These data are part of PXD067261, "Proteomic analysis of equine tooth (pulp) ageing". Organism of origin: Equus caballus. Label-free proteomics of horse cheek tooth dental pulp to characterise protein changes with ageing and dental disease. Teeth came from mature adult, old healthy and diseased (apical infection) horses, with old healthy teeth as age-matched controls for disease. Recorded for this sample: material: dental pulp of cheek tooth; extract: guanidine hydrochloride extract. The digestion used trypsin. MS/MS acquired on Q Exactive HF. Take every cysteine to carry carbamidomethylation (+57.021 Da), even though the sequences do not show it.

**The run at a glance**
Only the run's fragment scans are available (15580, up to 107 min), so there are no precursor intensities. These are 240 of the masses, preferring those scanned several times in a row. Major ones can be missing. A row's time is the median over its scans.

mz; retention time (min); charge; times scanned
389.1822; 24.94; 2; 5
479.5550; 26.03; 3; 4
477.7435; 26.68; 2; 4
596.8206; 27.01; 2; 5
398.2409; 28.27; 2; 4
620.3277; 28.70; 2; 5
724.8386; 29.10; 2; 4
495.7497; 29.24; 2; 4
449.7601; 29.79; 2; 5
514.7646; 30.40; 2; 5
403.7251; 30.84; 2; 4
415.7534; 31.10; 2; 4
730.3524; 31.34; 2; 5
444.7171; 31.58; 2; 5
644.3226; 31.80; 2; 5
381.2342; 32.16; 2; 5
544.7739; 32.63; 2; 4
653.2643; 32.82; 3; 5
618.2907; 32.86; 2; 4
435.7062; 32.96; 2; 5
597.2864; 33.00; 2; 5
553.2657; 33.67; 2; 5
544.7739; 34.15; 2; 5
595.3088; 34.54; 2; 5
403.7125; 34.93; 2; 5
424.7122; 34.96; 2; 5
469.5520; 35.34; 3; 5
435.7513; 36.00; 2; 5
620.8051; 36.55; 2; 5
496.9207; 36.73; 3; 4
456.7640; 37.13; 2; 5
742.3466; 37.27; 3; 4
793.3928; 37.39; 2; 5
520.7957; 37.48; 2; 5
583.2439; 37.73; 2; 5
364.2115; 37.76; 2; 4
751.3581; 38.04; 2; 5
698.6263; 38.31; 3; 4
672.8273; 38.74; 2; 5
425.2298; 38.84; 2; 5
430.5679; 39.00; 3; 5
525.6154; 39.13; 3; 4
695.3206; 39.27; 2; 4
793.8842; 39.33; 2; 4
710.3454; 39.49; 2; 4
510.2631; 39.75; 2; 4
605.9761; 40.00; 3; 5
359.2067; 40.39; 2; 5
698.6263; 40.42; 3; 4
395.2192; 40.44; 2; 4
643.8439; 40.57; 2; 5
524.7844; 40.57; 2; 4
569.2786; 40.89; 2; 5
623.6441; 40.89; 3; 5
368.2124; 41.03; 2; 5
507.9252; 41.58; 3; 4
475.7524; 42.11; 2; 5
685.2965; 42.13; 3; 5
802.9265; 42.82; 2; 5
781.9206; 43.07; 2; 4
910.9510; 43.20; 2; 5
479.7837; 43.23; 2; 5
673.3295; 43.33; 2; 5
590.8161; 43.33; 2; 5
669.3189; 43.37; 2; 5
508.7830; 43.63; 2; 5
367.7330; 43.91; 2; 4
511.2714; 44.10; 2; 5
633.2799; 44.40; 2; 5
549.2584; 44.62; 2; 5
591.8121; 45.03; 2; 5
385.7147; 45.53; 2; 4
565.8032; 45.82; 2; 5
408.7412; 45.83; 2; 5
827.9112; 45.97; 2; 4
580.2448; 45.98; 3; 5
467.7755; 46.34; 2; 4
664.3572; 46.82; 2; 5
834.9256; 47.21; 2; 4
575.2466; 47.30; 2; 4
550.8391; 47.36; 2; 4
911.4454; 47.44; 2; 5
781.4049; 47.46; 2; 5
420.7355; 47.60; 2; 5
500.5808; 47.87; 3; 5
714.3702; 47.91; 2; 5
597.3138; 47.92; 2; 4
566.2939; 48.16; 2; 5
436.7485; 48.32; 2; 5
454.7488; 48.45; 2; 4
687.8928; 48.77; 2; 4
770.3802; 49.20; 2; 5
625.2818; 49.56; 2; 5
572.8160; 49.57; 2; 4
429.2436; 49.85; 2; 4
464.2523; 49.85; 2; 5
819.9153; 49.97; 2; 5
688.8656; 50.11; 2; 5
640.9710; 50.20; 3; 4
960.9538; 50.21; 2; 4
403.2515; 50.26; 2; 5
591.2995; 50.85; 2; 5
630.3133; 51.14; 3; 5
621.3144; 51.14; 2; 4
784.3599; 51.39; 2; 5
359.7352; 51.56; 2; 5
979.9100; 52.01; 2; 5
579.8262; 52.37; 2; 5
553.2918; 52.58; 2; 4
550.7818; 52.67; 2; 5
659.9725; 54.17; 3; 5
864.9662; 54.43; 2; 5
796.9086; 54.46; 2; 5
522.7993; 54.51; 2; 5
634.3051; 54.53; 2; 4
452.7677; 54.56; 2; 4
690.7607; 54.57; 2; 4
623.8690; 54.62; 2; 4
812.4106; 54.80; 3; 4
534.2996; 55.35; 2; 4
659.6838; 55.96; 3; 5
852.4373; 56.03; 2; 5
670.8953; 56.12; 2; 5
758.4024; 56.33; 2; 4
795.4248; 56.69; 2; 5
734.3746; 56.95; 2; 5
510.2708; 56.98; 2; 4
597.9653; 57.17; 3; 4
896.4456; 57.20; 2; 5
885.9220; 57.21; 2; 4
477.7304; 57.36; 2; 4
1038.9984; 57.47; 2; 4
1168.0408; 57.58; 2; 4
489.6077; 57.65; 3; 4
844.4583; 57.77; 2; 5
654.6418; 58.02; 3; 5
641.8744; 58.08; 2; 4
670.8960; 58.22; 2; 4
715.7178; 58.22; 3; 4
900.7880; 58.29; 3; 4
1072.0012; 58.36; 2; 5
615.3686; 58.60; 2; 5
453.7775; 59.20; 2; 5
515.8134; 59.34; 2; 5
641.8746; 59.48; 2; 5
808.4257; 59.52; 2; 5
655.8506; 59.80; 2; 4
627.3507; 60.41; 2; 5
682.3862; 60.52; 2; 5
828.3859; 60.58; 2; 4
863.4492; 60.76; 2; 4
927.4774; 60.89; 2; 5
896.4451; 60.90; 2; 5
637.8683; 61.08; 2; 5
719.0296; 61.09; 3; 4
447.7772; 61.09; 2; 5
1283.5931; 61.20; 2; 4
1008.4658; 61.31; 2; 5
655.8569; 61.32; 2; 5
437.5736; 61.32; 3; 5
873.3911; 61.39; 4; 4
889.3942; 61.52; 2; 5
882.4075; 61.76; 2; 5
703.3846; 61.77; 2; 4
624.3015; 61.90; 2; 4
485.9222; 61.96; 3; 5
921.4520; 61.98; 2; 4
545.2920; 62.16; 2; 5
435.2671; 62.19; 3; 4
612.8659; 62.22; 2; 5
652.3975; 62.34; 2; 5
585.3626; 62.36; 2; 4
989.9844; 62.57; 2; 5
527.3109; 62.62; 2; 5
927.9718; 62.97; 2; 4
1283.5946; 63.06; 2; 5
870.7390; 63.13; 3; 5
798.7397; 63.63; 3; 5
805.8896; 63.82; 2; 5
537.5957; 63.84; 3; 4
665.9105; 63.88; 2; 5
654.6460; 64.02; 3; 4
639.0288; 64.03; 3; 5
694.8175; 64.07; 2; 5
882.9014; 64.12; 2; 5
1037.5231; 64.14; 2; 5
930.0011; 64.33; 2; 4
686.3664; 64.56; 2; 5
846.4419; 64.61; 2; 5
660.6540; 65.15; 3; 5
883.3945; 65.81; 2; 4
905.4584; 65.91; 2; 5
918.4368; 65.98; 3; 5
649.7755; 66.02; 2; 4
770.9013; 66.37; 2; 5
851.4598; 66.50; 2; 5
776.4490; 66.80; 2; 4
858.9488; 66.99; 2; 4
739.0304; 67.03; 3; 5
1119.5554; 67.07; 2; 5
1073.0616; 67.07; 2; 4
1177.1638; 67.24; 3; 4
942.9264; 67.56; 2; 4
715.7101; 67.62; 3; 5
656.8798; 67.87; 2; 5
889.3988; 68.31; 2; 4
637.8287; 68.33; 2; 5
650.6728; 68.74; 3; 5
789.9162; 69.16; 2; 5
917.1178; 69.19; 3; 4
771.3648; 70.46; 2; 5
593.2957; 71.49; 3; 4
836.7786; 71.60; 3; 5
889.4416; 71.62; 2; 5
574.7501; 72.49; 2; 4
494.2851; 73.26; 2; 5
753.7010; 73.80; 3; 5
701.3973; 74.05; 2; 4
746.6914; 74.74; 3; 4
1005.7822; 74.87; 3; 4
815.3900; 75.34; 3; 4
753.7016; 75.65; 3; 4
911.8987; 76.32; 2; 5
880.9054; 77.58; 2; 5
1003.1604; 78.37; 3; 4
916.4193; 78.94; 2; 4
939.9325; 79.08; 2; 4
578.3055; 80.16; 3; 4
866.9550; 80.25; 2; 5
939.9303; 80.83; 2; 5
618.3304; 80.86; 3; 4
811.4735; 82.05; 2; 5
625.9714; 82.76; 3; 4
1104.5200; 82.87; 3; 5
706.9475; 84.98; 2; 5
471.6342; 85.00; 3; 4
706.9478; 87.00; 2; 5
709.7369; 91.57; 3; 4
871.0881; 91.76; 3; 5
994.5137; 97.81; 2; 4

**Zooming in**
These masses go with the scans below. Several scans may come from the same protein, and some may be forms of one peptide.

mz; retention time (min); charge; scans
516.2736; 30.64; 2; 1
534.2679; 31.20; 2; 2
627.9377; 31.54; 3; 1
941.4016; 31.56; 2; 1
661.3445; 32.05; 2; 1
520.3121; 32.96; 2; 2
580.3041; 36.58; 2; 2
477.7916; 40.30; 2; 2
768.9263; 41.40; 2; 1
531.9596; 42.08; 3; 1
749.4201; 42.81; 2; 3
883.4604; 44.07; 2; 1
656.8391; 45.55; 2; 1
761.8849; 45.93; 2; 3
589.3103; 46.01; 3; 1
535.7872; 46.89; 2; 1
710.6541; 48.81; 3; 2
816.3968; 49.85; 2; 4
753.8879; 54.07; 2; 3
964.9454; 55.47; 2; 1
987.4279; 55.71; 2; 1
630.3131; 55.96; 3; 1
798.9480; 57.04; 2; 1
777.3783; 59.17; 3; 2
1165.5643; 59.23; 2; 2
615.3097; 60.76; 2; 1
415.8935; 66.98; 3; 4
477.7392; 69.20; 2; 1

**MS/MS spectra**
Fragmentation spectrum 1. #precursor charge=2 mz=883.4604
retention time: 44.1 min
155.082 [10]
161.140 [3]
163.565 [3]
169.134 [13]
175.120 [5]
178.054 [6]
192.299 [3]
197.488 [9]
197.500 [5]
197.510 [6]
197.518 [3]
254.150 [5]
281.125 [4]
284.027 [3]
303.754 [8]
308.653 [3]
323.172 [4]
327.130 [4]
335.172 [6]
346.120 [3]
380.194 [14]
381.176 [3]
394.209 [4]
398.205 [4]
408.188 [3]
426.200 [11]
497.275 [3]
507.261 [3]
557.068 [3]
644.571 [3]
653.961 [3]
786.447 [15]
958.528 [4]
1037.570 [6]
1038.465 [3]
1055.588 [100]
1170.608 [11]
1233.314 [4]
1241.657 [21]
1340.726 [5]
Potential peptides:
- GDGPVVADPTAPNVTVTR | fairly high
Ions assigned:
175.120	y1
786.447	y7
958.528	y9
1055.588	y10
1170.608	y11
1241.657	y12
1340.726	y13
327.130	b4
426.200	b5
1037.570	y10-H2O
408.188	b5-H2O
507.261	b6-H2O
398.205	a5
155.082	internal GP
254.150	internal GPV

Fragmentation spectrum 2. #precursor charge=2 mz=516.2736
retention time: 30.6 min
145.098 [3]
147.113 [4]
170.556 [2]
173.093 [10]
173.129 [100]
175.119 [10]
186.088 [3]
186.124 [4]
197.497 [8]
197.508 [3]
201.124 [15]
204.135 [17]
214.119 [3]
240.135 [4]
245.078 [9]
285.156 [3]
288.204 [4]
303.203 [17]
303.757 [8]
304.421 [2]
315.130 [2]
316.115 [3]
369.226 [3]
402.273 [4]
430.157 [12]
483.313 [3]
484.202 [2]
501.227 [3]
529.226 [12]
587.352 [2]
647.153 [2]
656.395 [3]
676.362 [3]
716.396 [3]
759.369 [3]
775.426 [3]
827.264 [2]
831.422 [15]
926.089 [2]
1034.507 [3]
Potential peptides:
- SLDEANVVGK | high
Ions assigned:
147.113	y1
204.135	y2
303.203	y3
402.273	y4
587.352	y6
716.396	y7
831.422	y8
201.124	b2
186.124	y2-H2O
173.129	a2
186.088	internal AN
214.119	internal NV
245.078	internal DE
285.156	internal ANV
315.130	internal EAN
316.115	internal DEA
430.157	internal DEAN

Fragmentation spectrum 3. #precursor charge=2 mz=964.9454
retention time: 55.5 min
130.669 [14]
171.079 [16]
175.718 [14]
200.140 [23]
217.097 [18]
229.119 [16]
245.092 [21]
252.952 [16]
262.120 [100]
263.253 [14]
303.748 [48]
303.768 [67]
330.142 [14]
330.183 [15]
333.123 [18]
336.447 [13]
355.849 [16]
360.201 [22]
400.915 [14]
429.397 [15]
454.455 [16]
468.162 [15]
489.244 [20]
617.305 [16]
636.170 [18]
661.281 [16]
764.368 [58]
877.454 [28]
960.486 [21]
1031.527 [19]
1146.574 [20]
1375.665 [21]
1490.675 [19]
Potential peptides:
- FNLDTENAM(+15.99)IFQENAR | fairly high
Ions assigned:
360.201	y3
489.244	y4
617.305	y5
764.368	y6
877.454	y7
262.120	b2
1031.527	y9-CH4SO
1375.665	y12-CH4SO
245.092	b2-NH3
333.123	internal NAM(+15.99)

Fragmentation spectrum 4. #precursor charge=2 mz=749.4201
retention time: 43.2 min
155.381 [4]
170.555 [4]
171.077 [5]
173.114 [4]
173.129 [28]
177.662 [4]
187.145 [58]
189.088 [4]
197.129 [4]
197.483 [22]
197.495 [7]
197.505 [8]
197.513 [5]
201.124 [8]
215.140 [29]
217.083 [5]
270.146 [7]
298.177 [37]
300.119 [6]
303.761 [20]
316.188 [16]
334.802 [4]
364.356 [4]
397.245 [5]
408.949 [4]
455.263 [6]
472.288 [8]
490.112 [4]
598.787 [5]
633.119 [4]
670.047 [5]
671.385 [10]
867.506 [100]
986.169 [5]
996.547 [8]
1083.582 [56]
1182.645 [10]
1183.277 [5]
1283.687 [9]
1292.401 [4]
Potential peptides:
- TITVSEPVAQPSIR | high
Ions assigned:
472.288	y4
671.385	y6
867.506	y8
996.547	y9
1083.582	y10
1182.645	y11
1283.687	y12
215.140	b2
316.188	b3
455.263	y4-NH3
197.129	b2-H2O
298.177	b3-H2O
397.245	b4-H2O
187.145	a2
173.129	internal TV-CO
189.088	internal SE-CO
201.124	internal TV
217.083	internal SE

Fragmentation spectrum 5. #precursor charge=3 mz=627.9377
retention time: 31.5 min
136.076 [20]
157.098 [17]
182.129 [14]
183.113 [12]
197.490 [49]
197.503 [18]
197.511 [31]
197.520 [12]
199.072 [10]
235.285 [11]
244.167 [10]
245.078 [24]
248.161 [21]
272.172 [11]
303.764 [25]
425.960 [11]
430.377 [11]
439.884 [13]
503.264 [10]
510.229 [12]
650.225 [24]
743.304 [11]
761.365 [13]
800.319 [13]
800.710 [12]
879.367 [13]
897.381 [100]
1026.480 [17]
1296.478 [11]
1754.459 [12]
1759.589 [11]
Potential peptides:
- EDLNSQNPSPGGCYDTK | fairly high
Ions assigned:
248.161	y2
743.304	y6
800.319	y7
897.381	y8
245.078	b2
879.367	y8-H2O
650.225	internal PGGCYD
136.076	Imm-Y

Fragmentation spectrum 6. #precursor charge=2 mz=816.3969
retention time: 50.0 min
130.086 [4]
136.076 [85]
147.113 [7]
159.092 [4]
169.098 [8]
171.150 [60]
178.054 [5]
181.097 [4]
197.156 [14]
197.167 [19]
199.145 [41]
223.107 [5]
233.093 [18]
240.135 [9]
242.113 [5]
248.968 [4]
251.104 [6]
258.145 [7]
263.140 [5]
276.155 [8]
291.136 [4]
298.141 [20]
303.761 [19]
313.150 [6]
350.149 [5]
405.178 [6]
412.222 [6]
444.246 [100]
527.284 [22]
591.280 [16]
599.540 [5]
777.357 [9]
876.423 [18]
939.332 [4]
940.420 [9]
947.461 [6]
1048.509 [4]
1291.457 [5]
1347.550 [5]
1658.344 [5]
Potential peptides:
- VVYSATAYWM(+15.99)PAEK | high
Ions assigned:
147.113	y1
276.155	y2
444.246	y4
591.280	y5
777.357	y6
940.420	y7
199.145	b2
130.086	y1-NH3
258.145	y2-H2O
527.284	y5-CH4SO
876.423	y7-CH4SO
947.461	y8-CH4SO
1048.509	y9-CH4SO
171.150	a2
169.098	internal PA
223.107	internal YS-CO
233.093	internal YS-H2O
251.104	internal YS
263.140	internal VY
298.141	internal PAE
350.149	internal YW
136.076	Imm-Y
159.092	Imm-W

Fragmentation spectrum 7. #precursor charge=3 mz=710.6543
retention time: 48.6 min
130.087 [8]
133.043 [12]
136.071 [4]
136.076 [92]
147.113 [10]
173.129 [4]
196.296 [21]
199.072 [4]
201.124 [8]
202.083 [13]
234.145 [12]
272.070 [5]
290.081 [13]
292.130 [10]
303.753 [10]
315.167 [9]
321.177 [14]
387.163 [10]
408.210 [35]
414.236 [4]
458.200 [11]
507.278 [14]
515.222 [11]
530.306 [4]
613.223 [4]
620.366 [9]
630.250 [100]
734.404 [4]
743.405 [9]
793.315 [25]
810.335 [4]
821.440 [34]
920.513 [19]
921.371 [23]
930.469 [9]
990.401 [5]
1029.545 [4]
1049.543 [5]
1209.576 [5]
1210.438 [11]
Potential peptides:
- RDDAGDYQCEVSNLVSSSK | high
Ions assigned:
147.113	y1
234.145	y2
321.177	y3
408.210	y4
507.278	y5
620.366	y6
734.404	y7
821.440	y8
920.513	y9
1049.543	y10
1209.576	y11
387.163	b3
458.200	b4
515.222	b5
630.250	b6
793.315	b7
921.371	b8
1210.438	b10
130.087	y1-NH3
613.223	b6-NH3
202.083	internal SN
272.070	internal CE-H2O
290.081	internal CE
292.130	internal YQ
315.167	internal SNL
414.236	internal VSNL
133.043	Imm-C(cam)
136.076	Imm-Y

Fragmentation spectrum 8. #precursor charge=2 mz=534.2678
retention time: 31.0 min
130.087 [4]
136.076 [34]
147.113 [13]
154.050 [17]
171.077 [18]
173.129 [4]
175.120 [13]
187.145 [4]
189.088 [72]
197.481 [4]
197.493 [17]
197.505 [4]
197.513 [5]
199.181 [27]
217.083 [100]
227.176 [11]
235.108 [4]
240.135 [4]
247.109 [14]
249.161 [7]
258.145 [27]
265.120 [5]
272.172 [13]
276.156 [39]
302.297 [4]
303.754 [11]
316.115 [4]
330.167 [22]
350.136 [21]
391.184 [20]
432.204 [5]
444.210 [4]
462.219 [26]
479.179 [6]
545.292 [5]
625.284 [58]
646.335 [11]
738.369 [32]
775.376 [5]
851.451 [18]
Potential peptides:
- SEIIYADEK | high
Ions assigned:
147.113	y1
276.156	y2
391.184	y3
462.219	y4
625.284	y5
738.369	y6
851.451	y7
217.083	b2
330.167	b3
130.087	y1-NH3
258.145	y2-H2O
444.210	y4-H2O
189.088	a2
199.181	internal II-CO
227.176	internal II
235.108	internal YA
316.115	internal ADE
350.136	internal YAD
479.179	internal YADE
136.076	Imm-Y

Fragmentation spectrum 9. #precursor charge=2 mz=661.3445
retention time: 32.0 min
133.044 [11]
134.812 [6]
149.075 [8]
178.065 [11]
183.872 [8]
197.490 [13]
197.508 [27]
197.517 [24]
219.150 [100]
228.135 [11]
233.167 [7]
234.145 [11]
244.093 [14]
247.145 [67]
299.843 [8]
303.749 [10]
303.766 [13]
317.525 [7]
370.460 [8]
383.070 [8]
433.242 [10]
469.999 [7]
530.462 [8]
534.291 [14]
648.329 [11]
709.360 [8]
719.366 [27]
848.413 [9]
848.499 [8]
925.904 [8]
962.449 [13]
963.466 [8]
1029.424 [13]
Potential peptides:
- VFLNEANTAQSK | high
Ions assigned:
234.145	y2
433.242	y4
534.291	y5
648.329	y6
719.366	y7
848.413	y8
962.449	y9
247.145	b2
219.150	a2
228.135	internal LN
244.093	internal NE

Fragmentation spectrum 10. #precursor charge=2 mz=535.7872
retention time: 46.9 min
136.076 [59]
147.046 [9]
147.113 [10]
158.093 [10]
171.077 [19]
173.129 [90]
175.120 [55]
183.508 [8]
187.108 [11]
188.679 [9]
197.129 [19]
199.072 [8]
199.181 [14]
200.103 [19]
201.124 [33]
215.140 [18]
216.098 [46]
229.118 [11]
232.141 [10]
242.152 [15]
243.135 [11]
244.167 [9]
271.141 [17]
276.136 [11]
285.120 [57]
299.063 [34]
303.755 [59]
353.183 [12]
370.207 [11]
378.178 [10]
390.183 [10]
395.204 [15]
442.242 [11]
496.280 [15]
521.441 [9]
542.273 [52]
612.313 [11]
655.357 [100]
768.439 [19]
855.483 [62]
Potential peptides:
- TNSILFYGR | high
Ions assigned:
175.120	y1
232.141	y2
395.204	y3
542.273	y4
655.357	y5
768.439	y6
216.098	b2
158.093	y1-NH3
378.178	y3-NH3
199.072	b2-NH3
285.120	b3-H2O
173.129	internal SI-CO
201.124	internal SI
136.076	Imm-Y

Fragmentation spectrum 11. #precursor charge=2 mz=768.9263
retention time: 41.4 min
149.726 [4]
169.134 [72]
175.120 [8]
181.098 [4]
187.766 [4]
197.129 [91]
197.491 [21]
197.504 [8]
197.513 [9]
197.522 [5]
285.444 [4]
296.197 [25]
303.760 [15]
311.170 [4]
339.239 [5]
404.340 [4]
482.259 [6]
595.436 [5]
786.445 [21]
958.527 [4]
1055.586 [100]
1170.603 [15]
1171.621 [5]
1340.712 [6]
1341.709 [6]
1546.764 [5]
Compared with scan 1, the neutral mass is about 229.07 Da lighter. Shared peaks include that scan's y1, y7, y9, y10, y11 and y13. Shifted by that mass: scan 1's b5 to 197.129 (b2 here).
Potential peptides:
- PVVADPTAPNVTVTR | high
Ions assigned:
175.120	y1
786.445	y7
958.527	y9
1055.586	y10
1170.603	y11
1340.712	y13
197.129	b2
296.197	b3
482.259	b5
169.134	a2
311.170	internal PNV
1341.709	y13 13C

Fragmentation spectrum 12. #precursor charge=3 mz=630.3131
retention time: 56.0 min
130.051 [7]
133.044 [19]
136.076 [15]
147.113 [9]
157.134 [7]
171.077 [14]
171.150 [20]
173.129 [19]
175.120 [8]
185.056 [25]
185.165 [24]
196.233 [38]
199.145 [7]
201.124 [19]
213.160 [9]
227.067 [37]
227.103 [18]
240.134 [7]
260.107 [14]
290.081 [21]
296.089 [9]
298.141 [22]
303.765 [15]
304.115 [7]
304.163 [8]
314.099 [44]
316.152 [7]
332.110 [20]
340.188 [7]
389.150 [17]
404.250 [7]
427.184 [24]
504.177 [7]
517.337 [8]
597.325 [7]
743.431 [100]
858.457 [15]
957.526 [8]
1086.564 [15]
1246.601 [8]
Potential peptides:
- (+42.01)-SDSLVVCEVDPELKEK | high
Ions assigned:
147.113	y1
404.250	y3
517.337	y4
743.431	y6
858.457	y7
957.526	y8
1086.564	y9
1246.601	y10
130.051	b1
332.110	b3
227.067	b2-H2O
314.099	b3-H2O
427.184	b4-H2O
304.115	a3
171.150	internal VV-CO
173.129	internal SL-CO
185.165	internal LV-CO
199.145	internal VV
201.124	internal SL
213.160	internal LV
227.103	internal PE
260.107	internal VC
290.081	internal CE
298.141	internal DSL-H2O
316.152	internal DSL
340.188	internal PEL
389.150	internal VCE
504.177	internal CEVD
597.325	internal PELKE
133.044	Imm-C(cam)

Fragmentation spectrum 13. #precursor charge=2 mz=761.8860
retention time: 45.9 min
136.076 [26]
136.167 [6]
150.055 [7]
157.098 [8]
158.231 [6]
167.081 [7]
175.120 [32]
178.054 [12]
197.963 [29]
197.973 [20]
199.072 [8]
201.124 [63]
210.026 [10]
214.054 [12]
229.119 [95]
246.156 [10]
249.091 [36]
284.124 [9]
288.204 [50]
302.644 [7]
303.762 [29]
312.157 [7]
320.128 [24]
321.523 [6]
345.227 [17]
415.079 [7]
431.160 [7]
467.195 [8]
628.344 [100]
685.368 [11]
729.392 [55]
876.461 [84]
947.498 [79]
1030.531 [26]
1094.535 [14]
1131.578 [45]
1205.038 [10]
Potential peptides:
- VEVTM(+15.99)AFTPGEVAR | high
Ions assigned:
175.120	y1
246.156	y2
345.227	y3
628.344	y6
729.392	y7
876.461	y8
947.498	y9
1094.535	y10
229.119	b2
1030.531	y10-CH4SO
1131.578	y11-CH4SO
201.124	a2
249.091	internal TM(+15.99)
284.124	internal PGE
320.128	internal TM(+15.99)A
467.195	internal TM(+15.99)AF

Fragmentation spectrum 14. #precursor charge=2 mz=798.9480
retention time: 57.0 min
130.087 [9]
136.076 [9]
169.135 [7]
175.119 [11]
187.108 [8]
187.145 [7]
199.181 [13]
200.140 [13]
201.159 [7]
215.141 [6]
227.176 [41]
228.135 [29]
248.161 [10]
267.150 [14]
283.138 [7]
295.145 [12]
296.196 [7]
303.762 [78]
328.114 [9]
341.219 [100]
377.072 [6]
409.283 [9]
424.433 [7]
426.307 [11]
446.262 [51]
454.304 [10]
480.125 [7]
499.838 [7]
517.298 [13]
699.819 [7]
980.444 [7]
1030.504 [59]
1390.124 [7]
Potential peptides:
- ILNLLPDDSVAPTTK | high
Ions assigned:
248.161	y2
446.262	y4
517.298	y5
1030.504	y10
227.176	b2
341.219	b3
454.304	b4
130.087	y1-NH3
199.181	a2
426.307	a4
187.108	internal SV
200.140	internal LN-CO
228.135	internal LN
328.114	internal PDD

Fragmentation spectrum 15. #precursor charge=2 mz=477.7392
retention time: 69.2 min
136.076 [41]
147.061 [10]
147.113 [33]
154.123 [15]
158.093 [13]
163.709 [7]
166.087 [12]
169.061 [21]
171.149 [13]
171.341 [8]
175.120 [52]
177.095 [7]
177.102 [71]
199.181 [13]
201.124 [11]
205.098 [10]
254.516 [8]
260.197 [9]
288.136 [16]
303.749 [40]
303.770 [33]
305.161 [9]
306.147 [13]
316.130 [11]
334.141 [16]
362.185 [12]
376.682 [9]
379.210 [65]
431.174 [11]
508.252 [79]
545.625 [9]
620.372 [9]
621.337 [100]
Potential peptides:
- (+42.01)-SGFLEGFR | high
Ions assigned:
175.120	y1
379.210	y3
508.252	y4
621.337	y5
334.141	b3
158.093	y1-NH3
305.161	y2-NH3
362.185	y3-NH3
169.061	b2-H2O
316.130	b3-H2O
306.147	a3
177.102	internal GF-CO
205.098	internal GF

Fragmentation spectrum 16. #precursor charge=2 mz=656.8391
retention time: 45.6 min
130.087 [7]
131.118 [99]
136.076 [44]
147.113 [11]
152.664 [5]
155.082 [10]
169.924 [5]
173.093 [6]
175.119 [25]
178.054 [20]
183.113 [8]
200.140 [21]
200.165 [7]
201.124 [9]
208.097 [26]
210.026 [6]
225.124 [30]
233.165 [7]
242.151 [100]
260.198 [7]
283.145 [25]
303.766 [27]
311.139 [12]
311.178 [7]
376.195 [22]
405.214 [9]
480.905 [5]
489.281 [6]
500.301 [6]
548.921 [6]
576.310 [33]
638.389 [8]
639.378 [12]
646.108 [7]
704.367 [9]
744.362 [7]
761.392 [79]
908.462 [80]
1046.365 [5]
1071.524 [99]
Potential peptides:
- LQYFGQSLSGGR | high
Ions assigned:
175.119	y1
376.195	y4
489.281	y5
576.310	y6
704.367	y7
761.392	y8
908.462	y9
1071.524	y10
242.151	b2
405.214	b3
744.362	y8-NH3
225.124	b2-NH3
183.113	internal SL-H2O
201.124	internal SL
283.145	internal YF-CO
311.139	internal YF
136.076	Imm-Y

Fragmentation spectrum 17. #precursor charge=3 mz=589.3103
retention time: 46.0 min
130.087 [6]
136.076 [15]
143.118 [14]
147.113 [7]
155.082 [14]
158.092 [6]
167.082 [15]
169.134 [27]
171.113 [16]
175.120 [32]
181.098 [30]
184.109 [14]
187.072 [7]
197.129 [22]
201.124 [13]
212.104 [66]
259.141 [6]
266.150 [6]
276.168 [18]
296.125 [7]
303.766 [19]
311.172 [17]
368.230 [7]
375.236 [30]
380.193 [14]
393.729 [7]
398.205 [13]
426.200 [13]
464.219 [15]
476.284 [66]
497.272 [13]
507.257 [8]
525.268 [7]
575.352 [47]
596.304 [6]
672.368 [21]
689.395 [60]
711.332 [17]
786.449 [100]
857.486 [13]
Same neutral mass as scan 1, at another charge, but 2 min later. Recurring here: that scan's b5, y1 and y7.
Potential peptides:
- GDGPVVADPTAPNVTVTR | high
Ions assigned:
175.120	y1
276.168	y2
375.236	y3
476.284	y4
575.352	y5
689.395	y6
786.449	y7
393.729	y7^2
857.486	y8
426.200	b5
525.268	b6
596.304	b7
711.332	b8
158.092	y1-NH3
259.141	y2-NH3
672.368	y6-NH3
507.257	b6-H2O
398.205	a5
497.272	a6
143.118	internal VA-CO
155.082	internal GP
169.134	internal PV-CO
171.113	internal VA
184.109	internal PN-CO
187.072	internal AD
197.129	internal PV
201.124	internal VT
212.104	internal PN
311.172	internal PNV

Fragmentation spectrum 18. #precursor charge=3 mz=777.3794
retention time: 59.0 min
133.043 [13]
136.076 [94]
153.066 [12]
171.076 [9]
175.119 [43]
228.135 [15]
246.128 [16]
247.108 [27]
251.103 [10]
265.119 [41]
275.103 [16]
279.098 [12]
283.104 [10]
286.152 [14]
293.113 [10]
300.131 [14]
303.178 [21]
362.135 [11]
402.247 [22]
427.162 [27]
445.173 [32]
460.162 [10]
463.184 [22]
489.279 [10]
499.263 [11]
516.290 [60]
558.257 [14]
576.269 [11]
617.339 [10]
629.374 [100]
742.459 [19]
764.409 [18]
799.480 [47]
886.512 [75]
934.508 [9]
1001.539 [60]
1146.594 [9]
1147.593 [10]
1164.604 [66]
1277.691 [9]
Potential peptides:
- EYSTIGNQCIYDSGILNVQR | high
Ions assigned:
175.119	y1
303.178	y2
402.247	y3
516.290	y4
629.374	y5
742.459	y6
799.480	y7
886.512	y8
1001.539	y9
1164.604	y10
1277.691	y11
293.113	b2
286.152	y2-NH3
499.263	y4-NH3
1146.594	y10-H2O
275.103	b2-H2O
362.135	b3-H2O
463.184	b4-H2O
576.269	b5-H2O
265.119	a2
228.135	internal LN
251.103	internal YS
279.098	internal YD
300.131	internal GNQ
460.162	internal GNQC
133.043	Imm-C(cam)
136.076	Imm-Y
1147.593	y10-H2O 13C

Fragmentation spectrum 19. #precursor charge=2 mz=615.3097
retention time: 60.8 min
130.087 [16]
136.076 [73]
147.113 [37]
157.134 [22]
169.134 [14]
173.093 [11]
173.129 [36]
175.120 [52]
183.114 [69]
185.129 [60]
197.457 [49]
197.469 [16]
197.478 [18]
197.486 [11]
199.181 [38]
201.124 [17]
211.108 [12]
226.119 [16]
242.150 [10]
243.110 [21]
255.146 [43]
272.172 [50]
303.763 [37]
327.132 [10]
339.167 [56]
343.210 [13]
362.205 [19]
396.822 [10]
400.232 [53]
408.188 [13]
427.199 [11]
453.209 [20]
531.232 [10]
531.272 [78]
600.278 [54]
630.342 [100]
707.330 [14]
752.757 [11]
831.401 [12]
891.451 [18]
Potential peptides:
- (-17.03)-QVQNFVMGAPR | high
Ions assigned:
175.120	y1
272.172	y2
343.210	y3
400.232	y4
531.272	y5
630.342	y6
891.451	y8
211.108	b2
339.167	b3
453.209	b4
600.278	b5
255.146	y2-NH3
183.114	a2
226.119	internal GAP
243.110	internal QN

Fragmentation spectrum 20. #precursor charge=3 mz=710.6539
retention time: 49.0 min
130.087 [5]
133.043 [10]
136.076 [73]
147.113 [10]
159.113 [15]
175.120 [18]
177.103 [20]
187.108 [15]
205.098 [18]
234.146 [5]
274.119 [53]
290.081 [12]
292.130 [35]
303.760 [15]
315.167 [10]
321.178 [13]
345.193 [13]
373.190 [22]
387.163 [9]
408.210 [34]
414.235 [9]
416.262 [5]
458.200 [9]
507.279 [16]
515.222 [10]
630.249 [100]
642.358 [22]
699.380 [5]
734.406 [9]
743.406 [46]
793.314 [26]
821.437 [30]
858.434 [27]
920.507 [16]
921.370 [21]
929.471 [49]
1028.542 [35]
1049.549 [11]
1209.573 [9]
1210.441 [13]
The same precursor as scan 7 and at about the same time. Recurring here: scan 7's y3, y4, y5, y7, y8, y9, y10 and y11.
Potential peptides:
- RDDAGDYQCEVSNLVSSSK | high
Ions assigned:
147.113	y1
234.146	y2
321.178	y3
408.210	y4
507.279	y5
734.406	y7
821.437	y8
920.507	y9
1049.549	y10
1209.573	y11
387.163	b3
458.200	b4
515.222	b5
630.249	b6
793.314	b7
921.370	b8
1210.441	b10
130.087	y1-NH3
159.113	internal VS-CO
187.108	internal VS
290.081	internal CE
292.130	internal YQ
315.167	internal SNL
414.235	internal VSNL
133.043	Imm-C(cam)
136.076	Imm-Y

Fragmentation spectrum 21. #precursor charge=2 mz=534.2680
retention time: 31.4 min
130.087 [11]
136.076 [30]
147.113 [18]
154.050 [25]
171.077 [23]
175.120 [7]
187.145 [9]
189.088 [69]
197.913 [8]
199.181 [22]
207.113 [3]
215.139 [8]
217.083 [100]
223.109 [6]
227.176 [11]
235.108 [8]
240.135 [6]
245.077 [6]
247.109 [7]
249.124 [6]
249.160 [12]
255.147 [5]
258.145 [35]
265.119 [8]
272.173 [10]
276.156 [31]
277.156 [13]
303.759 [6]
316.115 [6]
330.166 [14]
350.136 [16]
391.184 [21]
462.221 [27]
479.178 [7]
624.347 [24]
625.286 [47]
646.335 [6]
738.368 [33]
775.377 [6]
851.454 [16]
Same precursor as scan 8 and at about the same time. Recurring here: scan 8's b3, y1, y2, y3, y4, y5, y6 and y7.
Potential peptides:
- SEIIYADEK | high
Ions assigned:
147.113	y1
276.156	y2
391.184	y3
462.221	y4
625.286	y5
738.368	y6
851.454	y7
217.083	b2
330.166	b3
130.087	y1-NH3
258.145	y2-H2O
189.088	a2
199.181	internal II-CO
207.113	internal YA-CO
227.176	internal II
235.108	internal YA
245.077	internal DE
249.160	internal IY-CO
277.156	internal IY
316.115	internal ADE
350.136	internal YAD
479.178	internal YADE
136.076	Imm-Y

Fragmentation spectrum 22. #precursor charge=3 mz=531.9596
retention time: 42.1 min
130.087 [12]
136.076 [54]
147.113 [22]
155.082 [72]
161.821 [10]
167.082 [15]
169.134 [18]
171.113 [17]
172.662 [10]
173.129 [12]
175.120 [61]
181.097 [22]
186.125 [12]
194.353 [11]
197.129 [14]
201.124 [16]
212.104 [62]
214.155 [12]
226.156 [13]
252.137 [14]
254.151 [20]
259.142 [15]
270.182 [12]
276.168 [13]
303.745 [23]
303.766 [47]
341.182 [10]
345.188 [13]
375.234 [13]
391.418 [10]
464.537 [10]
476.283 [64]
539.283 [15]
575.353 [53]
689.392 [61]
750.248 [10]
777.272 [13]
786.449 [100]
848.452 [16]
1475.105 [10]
Relative to scan 11, this peptide measures about 57.02 Da heavier. Shared peaks include scan 11's y1 and y7. Shifted by that mass: scan 11's b2 to 254.151 (b3 here), b5 to 539.283 (b6 here).
Potential peptides:
- GPVVADPTAPNVTVTR | high
Ions assigned:
175.120	y1
276.168	y2
375.234	y3
476.283	y4
575.353	y5
689.392	y6
786.449	y7
155.082	b2
254.151	b3
539.283	b6
259.142	y2-NH3
226.156	a3
169.134	internal PV-CO
171.113	internal VA
173.129	internal VT-CO
197.129	internal PV
201.124	internal VT
212.104	internal PN
270.182	internal VVA

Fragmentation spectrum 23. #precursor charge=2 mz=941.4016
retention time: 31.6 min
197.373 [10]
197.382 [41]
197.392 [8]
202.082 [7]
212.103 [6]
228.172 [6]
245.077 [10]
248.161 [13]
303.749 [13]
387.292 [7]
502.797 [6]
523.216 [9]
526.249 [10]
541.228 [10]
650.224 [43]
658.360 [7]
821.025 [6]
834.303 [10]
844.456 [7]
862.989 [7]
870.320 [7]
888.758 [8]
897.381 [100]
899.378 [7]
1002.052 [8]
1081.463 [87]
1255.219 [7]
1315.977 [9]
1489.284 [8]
The same neutral mass as scan 5, at another charge and at about the same time. Shared peaks include that scan's b2, y2 and y8.
Potential peptides:
- EDLNSQNPSPGGCYDTK | fairly high
Ions assigned:
248.161	y2
526.249	y4
897.381	y8
1081.463	y10
541.228	y10^2
245.077	b2
202.082	internal NS
212.103	internal NP
650.224	internal PGGCYD

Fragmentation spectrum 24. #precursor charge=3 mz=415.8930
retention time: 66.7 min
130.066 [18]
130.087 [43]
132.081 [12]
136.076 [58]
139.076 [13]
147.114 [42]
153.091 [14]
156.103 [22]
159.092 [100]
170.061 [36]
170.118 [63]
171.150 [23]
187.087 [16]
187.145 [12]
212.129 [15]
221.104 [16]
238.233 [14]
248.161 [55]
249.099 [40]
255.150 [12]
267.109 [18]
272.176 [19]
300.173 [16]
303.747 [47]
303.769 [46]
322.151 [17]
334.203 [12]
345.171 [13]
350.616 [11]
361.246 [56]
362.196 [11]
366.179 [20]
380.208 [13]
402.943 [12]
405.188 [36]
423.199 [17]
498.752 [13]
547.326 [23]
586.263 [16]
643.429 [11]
Potential peptides:
- EHVGYLWLTK | high
Ions assigned:
147.114	y1
248.161	y2
361.246	y3
547.326	y4
267.109	b2
366.179	b3
423.199	b4
586.263	b5
130.087	y1-NH3
249.099	b2-H2O
405.188	b4-H2O
272.176	internal LW-CO
300.173	internal LW
136.076	Imm-Y
159.092	Imm-W

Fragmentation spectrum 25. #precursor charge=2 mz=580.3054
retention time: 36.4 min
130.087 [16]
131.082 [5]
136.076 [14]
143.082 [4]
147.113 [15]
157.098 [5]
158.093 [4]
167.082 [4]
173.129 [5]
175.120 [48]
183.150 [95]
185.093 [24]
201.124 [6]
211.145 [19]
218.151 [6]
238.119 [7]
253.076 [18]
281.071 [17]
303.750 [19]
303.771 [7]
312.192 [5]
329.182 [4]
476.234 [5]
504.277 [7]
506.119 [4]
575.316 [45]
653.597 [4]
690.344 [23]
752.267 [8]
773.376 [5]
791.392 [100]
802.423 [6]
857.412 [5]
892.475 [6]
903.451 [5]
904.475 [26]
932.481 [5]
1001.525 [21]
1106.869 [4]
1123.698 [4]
Potential peptides:
- ASPITDATLDR | high
Ions assigned:
175.120	y1
504.277	y4
575.316	y5
690.344	y6
791.392	y7
904.475	y8
1001.525	y9
158.093	y1-NH3
773.376	y7-H2O
238.119	b3-H2O
131.082	a2
157.098	internal SP-CO
167.082	internal SP-H2O
183.150	internal PI-CO
185.093	internal SP
211.145	internal PI
312.192	internal PIT

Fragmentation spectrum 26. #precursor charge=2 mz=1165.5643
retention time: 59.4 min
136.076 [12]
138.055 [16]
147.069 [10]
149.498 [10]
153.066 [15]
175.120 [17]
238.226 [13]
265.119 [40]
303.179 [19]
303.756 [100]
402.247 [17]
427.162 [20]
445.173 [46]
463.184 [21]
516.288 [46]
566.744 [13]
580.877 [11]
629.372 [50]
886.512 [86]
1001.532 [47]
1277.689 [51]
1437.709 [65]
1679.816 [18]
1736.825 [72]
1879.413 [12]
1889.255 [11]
The same neutral mass as scan 18, at another charge and at about the same time. Recurring here: scan 18's y1, y2, y3, y4, y5, y8, y9 and y11.
Potential peptides:
- EYSTIGNQCIYDSGILNVQR | high
Ions assigned:
175.120	y1
303.179	y2
402.247	y3
516.288	y4
629.372	y5
886.512	y8
1001.532	y9
1277.689	y11
1437.709	y12
1679.816	y14
1736.825	y15
463.184	b4-H2O
265.119	a2
136.076	Imm-Y

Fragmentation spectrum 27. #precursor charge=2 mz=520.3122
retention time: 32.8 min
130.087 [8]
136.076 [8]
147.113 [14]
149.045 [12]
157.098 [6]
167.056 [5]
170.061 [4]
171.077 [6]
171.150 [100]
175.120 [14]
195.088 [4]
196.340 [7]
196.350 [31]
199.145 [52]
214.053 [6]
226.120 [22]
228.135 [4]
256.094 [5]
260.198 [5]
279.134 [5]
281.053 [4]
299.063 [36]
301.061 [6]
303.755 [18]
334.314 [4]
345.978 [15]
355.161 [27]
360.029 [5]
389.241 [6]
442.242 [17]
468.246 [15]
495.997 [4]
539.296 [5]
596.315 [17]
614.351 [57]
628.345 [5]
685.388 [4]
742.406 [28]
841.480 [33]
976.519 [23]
Potential peptides:
- VVVGAPQEIK | high
Ions assigned:
147.113	y1
260.198	y2
389.241	y3
614.351	y5
685.388	y6
742.406	y7
841.480	y8
199.145	b2
130.087	y1-NH3
171.150	a2
157.098	internal VG
226.120	internal PQ
228.135	internal VGA
355.161	internal PQE
468.246	internal PQEI

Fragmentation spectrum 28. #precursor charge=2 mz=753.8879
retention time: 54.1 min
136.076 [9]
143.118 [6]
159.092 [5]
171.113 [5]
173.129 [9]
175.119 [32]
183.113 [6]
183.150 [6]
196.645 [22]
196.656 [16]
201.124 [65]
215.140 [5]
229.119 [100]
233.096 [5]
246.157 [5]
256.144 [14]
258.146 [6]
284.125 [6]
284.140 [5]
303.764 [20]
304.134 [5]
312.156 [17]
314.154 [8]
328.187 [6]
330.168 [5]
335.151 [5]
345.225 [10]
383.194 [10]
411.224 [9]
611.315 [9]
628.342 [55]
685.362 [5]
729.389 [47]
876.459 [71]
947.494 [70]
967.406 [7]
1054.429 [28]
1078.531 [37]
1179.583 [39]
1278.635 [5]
Against scan 13, the neutral mass is about 16.00 Da lighter. The peaks in common include that scan's b2, y1, y2, y3, y6, y7, y8 and y9. Moved by the same mass: that scan's y10 to 1078.531.
Potential peptides:
- VEVTMAFTPGEVAR | high
Ions assigned:
175.119	y1
246.157	y2
345.225	y3
628.342	y6
729.389	y7
876.459	y8
947.494	y9
1078.531	y10
1179.583	y11
229.119	b2
328.187	b3
611.315	y6-NH3
411.224	b4-H2O
201.124	a2
143.118	internal VA-CO
171.113	internal VA
233.096	internal TM
284.125	internal PGE
304.134	internal TMA
312.156	internal EVT-H2O
330.168	internal EVT
383.194	internal PGEV

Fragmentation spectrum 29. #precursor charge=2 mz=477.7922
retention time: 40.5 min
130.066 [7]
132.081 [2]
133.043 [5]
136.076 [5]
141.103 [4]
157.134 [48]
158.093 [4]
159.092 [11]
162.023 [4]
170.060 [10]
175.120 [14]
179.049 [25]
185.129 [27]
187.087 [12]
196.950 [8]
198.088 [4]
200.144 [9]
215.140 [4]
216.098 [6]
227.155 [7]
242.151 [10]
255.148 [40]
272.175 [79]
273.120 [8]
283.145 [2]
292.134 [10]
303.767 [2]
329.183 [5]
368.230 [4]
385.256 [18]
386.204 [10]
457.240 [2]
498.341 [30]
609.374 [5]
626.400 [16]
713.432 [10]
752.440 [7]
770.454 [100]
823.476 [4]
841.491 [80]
Potential peptides:
- IAGSQLLPR | high
Ions assigned:
175.120	y1
272.175	y2
385.256	y3
498.341	y4
626.400	y5
713.432	y6
770.454	y7
841.491	y8
185.129	b2
242.151	b3
329.183	b4
457.240	b5
158.093	y1-NH3
255.148	y2-NH3
368.230	y3-NH3
609.374	y5-NH3
752.440	y7-H2O
823.476	y8-H2O
157.134	a2
198.088	internal SQ-H2O
216.098	internal SQ
273.120	internal GSQ
386.204	internal GSQL

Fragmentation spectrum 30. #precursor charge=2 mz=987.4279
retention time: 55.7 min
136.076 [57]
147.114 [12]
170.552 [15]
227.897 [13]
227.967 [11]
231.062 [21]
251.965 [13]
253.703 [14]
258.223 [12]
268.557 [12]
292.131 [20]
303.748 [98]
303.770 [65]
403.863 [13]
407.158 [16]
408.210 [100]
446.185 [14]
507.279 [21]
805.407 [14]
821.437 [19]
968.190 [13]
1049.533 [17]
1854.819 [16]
Against scan 20, the neutral mass is about 156.10 Da lighter. Recurring here: that scan's y1, y4, y5 and y8. Shifted by that mass: scan 20's b3 to 231.062 (b2 here).
Potential peptides:
- DDAGDYQCEVSNLVSSSK | fairly high
Ions assigned:
147.114	y1
408.210	y4
507.279	y5
821.437	y8
231.062	b2
292.131	internal YQ
407.158	internal DYQ
136.076	Imm-Y

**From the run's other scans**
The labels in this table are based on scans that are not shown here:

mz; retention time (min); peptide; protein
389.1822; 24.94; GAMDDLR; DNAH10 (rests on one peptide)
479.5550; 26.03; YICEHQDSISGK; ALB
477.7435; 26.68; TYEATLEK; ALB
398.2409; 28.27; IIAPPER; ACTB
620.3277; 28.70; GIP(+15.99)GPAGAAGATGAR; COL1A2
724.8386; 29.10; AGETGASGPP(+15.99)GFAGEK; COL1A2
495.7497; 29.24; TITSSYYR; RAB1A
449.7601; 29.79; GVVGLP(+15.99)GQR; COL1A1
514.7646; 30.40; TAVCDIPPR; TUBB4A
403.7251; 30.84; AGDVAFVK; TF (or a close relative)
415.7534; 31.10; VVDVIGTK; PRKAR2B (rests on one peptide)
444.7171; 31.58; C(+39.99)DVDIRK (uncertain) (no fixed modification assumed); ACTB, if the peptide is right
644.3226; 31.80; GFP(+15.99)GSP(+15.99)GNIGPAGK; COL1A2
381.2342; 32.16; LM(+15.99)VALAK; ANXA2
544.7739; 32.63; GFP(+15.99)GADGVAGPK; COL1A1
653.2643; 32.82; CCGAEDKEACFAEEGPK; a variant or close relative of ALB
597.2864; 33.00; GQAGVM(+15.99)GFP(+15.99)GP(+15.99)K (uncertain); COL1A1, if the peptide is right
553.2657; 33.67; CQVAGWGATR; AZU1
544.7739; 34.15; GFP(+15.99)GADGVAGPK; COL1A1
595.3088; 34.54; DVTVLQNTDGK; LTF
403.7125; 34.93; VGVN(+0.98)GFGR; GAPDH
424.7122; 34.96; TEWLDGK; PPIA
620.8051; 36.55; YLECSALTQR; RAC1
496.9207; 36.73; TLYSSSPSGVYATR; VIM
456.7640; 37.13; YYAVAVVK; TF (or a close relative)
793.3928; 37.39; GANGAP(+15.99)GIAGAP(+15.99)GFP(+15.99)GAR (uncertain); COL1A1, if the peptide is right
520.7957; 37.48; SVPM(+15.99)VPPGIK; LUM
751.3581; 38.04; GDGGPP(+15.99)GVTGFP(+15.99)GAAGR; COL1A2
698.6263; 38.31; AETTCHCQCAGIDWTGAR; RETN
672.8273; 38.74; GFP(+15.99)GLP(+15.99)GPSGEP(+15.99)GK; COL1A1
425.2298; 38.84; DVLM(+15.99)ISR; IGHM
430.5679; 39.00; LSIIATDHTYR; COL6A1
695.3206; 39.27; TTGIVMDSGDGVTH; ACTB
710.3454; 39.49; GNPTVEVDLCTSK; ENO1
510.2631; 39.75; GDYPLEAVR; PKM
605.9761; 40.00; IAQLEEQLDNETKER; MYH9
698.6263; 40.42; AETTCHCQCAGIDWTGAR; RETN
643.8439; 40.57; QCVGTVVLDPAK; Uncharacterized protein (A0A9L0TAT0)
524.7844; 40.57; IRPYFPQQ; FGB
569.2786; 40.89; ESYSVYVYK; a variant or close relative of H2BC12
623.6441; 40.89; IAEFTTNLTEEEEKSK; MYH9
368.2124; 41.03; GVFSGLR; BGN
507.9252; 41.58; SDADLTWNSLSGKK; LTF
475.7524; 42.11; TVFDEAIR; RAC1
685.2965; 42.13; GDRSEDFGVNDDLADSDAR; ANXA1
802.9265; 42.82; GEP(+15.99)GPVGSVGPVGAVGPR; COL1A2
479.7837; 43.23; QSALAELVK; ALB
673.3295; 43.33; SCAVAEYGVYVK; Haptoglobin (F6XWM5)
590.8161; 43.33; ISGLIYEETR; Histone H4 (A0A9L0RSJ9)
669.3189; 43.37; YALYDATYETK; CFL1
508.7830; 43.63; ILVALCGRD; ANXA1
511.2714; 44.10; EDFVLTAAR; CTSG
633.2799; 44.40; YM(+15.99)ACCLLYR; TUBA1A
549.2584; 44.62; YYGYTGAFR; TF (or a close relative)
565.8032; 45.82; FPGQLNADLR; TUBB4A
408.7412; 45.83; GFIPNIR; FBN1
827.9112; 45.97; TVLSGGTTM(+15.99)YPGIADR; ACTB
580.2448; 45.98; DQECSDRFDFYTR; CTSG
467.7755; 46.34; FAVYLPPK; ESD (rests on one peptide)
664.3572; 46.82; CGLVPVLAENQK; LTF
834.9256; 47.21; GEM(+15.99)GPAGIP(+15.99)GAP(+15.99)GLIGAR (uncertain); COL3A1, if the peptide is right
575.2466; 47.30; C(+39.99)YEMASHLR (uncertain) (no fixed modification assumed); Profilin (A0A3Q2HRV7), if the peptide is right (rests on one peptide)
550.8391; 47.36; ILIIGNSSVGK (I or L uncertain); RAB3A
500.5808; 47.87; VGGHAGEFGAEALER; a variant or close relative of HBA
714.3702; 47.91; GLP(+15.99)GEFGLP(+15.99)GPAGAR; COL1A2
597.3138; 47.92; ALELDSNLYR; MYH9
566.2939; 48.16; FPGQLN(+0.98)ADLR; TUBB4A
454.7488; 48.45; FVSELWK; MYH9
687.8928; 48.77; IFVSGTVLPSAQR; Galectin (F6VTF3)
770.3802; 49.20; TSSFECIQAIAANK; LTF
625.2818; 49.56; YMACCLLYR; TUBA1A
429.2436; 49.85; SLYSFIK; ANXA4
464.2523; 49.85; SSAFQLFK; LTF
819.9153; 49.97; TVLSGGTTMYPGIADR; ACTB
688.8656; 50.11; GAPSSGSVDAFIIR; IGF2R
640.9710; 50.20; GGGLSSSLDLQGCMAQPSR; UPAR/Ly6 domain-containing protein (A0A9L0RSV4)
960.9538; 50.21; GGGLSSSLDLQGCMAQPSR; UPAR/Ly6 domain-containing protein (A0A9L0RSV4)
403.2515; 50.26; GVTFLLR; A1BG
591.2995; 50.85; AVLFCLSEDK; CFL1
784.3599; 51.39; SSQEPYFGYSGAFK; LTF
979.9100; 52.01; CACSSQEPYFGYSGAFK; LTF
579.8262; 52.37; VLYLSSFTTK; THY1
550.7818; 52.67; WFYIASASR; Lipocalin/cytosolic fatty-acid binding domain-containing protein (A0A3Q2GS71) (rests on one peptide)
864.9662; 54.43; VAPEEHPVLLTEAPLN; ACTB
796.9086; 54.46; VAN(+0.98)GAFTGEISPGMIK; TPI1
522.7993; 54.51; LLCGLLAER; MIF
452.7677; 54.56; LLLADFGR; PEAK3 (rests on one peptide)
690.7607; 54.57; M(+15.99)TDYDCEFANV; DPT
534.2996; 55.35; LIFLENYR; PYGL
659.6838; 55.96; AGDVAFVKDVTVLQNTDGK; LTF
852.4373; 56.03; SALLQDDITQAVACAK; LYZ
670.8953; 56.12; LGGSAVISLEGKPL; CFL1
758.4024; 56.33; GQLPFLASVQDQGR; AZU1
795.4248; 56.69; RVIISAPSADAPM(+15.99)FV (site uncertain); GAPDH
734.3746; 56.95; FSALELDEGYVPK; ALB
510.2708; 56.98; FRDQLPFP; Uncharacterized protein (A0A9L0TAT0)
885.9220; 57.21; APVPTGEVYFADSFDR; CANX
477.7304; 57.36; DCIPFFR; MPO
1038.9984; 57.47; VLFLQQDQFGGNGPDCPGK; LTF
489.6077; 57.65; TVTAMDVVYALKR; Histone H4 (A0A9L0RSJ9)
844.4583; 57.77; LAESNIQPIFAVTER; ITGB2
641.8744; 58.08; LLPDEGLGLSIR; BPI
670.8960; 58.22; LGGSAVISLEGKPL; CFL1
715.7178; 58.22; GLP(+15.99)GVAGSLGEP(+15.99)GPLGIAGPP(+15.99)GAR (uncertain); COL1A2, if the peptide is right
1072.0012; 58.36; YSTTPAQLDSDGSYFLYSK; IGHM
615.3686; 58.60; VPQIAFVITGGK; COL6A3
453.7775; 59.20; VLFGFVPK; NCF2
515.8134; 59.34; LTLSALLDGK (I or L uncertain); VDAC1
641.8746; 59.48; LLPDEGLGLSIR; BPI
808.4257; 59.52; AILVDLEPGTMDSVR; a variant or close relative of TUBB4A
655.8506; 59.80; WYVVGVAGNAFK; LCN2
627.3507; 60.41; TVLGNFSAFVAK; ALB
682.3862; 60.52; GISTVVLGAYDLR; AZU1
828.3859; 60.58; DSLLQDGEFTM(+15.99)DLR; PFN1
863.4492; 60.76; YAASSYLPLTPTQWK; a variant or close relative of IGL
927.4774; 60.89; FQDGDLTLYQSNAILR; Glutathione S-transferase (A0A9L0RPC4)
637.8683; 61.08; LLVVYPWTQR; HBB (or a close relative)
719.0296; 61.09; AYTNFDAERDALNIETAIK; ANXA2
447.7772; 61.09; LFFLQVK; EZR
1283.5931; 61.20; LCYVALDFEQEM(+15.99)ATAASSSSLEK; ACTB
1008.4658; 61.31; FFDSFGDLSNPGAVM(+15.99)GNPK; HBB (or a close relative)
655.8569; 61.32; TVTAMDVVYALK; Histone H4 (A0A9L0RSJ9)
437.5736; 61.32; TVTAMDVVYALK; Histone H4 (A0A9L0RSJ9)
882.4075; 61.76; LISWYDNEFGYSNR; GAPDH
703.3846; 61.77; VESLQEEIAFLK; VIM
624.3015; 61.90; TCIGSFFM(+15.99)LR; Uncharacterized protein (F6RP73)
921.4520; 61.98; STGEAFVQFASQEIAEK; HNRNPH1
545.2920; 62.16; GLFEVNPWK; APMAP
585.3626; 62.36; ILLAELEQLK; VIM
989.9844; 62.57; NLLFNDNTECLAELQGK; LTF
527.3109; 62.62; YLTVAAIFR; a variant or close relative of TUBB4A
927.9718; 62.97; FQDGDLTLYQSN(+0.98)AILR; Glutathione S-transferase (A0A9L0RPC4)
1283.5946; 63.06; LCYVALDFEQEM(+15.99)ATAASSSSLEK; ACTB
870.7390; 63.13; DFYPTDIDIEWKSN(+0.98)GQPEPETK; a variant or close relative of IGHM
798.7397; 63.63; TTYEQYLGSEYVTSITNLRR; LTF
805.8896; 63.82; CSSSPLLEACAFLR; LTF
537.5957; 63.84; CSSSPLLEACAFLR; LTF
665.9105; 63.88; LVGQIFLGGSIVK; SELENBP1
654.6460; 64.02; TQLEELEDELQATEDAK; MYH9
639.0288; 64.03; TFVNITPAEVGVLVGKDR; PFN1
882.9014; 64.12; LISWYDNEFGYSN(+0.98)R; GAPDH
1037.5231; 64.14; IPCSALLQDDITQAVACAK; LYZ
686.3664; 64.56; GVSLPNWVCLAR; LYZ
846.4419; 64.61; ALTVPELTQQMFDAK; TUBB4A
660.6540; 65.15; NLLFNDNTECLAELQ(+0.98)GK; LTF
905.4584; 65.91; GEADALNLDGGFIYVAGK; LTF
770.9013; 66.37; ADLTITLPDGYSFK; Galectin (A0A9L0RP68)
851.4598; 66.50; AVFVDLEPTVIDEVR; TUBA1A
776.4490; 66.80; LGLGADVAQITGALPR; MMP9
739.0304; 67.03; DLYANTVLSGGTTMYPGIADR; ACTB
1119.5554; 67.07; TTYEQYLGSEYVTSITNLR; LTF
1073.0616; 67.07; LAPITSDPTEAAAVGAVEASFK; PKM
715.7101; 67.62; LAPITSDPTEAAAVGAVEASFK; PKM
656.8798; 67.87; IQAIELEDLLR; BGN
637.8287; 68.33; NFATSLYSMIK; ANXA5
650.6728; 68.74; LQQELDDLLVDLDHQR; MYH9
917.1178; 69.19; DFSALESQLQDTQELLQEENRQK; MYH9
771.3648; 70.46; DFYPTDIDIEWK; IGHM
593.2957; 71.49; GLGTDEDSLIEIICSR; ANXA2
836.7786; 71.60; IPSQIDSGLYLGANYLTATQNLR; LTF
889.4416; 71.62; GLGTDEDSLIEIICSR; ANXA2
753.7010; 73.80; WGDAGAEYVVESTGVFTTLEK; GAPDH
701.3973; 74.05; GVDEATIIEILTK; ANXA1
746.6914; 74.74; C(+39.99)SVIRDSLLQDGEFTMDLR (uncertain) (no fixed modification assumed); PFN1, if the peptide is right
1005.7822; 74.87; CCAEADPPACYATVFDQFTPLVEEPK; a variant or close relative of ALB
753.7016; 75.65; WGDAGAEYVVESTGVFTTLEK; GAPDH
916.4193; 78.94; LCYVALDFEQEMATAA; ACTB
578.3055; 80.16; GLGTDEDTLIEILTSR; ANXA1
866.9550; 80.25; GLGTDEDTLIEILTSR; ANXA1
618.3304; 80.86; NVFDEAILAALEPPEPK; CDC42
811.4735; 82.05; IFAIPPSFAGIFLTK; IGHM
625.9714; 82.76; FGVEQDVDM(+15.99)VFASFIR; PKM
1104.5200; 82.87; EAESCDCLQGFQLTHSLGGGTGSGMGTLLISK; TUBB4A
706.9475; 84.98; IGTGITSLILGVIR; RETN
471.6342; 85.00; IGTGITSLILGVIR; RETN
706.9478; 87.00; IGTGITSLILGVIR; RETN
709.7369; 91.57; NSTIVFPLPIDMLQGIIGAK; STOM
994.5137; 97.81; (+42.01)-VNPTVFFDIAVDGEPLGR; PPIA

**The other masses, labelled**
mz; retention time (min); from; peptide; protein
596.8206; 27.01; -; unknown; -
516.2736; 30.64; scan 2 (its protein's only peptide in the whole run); SLDEANVVGK; PLSCR1 (rests on one peptide)
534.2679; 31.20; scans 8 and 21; SEIIYADEK; Lipocalin/cytosolic fatty-acid binding domain-containing protein (A0A9L0RS75)
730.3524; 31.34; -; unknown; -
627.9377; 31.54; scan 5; EDLNSQNPSPGGCYDTK; PLBD1
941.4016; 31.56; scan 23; EDLNSQNPSPGGCYDTK; PLBD1
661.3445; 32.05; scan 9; VFLNEANTAQSK; SLC4A1
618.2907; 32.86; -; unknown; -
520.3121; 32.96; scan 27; VVVGAPQEIK; ITGAM
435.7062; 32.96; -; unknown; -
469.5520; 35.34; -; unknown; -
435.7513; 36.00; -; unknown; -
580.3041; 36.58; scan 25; ASPITDATLDR; Lipocalin/cytosolic fatty-acid binding domain-containing protein (A0A9L0RS75)
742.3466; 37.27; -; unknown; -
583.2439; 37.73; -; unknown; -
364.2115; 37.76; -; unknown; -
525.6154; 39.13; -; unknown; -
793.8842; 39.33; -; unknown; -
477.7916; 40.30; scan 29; IAGSQLLPR; ITGAM
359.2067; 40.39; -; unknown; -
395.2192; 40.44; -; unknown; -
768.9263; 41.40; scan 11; PVVADPTAPNVTVTR; ARHGDIB
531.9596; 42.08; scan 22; GPVVADPTAPNVTVTR; ARHGDIB
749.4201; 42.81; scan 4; TITVSEPVAQPSIR; Ig-like domain-containing protein (F6T1X0)
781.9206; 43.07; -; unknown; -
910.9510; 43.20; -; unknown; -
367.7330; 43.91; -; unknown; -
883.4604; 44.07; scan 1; GDGPVVADPTAPNVTVTR; ARHGDIB
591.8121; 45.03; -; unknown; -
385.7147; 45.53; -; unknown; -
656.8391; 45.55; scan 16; LQYFGQSLSGGR; ITGAM
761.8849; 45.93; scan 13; VEVTM(+15.99)AFTPGEVAR; ITGAM
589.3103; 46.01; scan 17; GDGPVVADPTAPNVTVTR; ARHGDIB
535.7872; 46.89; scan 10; TNSILFYGR; SERPINB10
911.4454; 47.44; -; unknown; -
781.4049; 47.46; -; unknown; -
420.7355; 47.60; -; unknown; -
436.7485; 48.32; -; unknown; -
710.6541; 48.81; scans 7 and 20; RDDAGDYQCEVSNLVSSSK; Ig-like domain-containing protein (F6T1X0)
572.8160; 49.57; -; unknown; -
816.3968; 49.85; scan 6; VVYSATAYWM(+15.99)PAEK; PLBD1
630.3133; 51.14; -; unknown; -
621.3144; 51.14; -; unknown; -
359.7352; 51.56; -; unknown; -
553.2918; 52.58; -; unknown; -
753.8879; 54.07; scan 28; VEVTMAFTPGEVAR; ITGAM
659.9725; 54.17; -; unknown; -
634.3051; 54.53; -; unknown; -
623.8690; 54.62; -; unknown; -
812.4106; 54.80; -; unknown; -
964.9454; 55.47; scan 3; FNLDTENAM(+15.99)IFQENAR; ITGAM
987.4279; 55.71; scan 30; DDAGDYQCEVSNLVSSSK; Ig-like domain-containing protein (F6T1X0)
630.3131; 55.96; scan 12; (+42.01)-SDSLVVCEVDPELKEK; GMFG
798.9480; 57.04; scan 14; ILNLLPDDSVAPTTK; a variant or close relative of SERPINB10
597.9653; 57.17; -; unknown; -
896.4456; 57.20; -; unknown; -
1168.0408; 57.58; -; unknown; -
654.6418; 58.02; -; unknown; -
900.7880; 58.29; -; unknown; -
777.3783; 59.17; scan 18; EYSTIGNQCIYDSGILNVQR; Lipocalin/cytosolic fatty-acid binding domain-containing protein (A0A9L0RS75)
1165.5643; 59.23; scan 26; EYSTIGNQCIYDSGILNVQR; Lipocalin/cytosolic fatty-acid binding domain-containing protein (A0A9L0RS75)
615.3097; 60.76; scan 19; (-17.03)-QVQNFVMGAPR; ITGAM
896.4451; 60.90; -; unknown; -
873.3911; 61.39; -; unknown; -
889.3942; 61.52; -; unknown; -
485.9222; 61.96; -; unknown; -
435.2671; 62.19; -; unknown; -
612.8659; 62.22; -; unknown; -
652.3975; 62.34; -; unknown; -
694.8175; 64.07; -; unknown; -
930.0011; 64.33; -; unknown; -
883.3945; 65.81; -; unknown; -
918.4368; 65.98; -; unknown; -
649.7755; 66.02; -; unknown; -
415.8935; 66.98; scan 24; EHVGYLWLTK; Lipocalin/cytosolic fatty-acid binding domain-containing protein (A0A9L0RS75)
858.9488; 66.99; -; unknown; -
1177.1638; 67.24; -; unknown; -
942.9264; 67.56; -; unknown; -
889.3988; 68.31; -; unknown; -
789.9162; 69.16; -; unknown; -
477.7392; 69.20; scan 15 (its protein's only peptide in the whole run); (+42.01)-SGFLEGFR; TMEM50A (rests on one peptide)
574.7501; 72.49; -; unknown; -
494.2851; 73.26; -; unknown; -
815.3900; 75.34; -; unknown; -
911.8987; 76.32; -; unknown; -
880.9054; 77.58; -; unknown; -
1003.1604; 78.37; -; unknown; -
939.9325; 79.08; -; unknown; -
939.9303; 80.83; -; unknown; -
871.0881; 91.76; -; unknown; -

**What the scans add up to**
- Scans 1, 11, 17 and 22: 3 peptides of Rho GDP dissociation inhibitor beta (ARHGDIB, A0A9L0TM36). These scans cover residues 64-81 of its 211 residues.
- Scans 3, 13, 16, 19, 27, 28 and 29: 6 peptides of Integrin subunit alpha M (ITGAM, F7ASK6). These scans cover residues 45-60, 74-83, 443-453, 599-619 and 648-661 of its 1170 residues.
- Scans 4, 7, 20 and 30: 3 peptides of Ig-like domain-containing protein (LOC100069277, F6T1X0). These scans cover residues 315-328 and 385-403 of its 450 residues.
- Scans 5, 6 and 23: 2 peptides of Phospholipase B-like (PLBD1, A0A9L0S1D6). These scans cover residues 40-53 and 478-494 of its 557 residues.
- Scans 8, 18, 21, 24, 25 and 26: 4 peptides of Lipocalin/cytosolic fatty-acid binding domain-containing protein (LOC100050034, A0A9L0RS75). These scans cover residues 28-38, 82-101, 114-123 and 171-179 of its 201 residues.
- Scans 10 and 14: 2 peptides of Serpin B10 (SERPINB10, A0A5F5PNC6) or of its close relatives.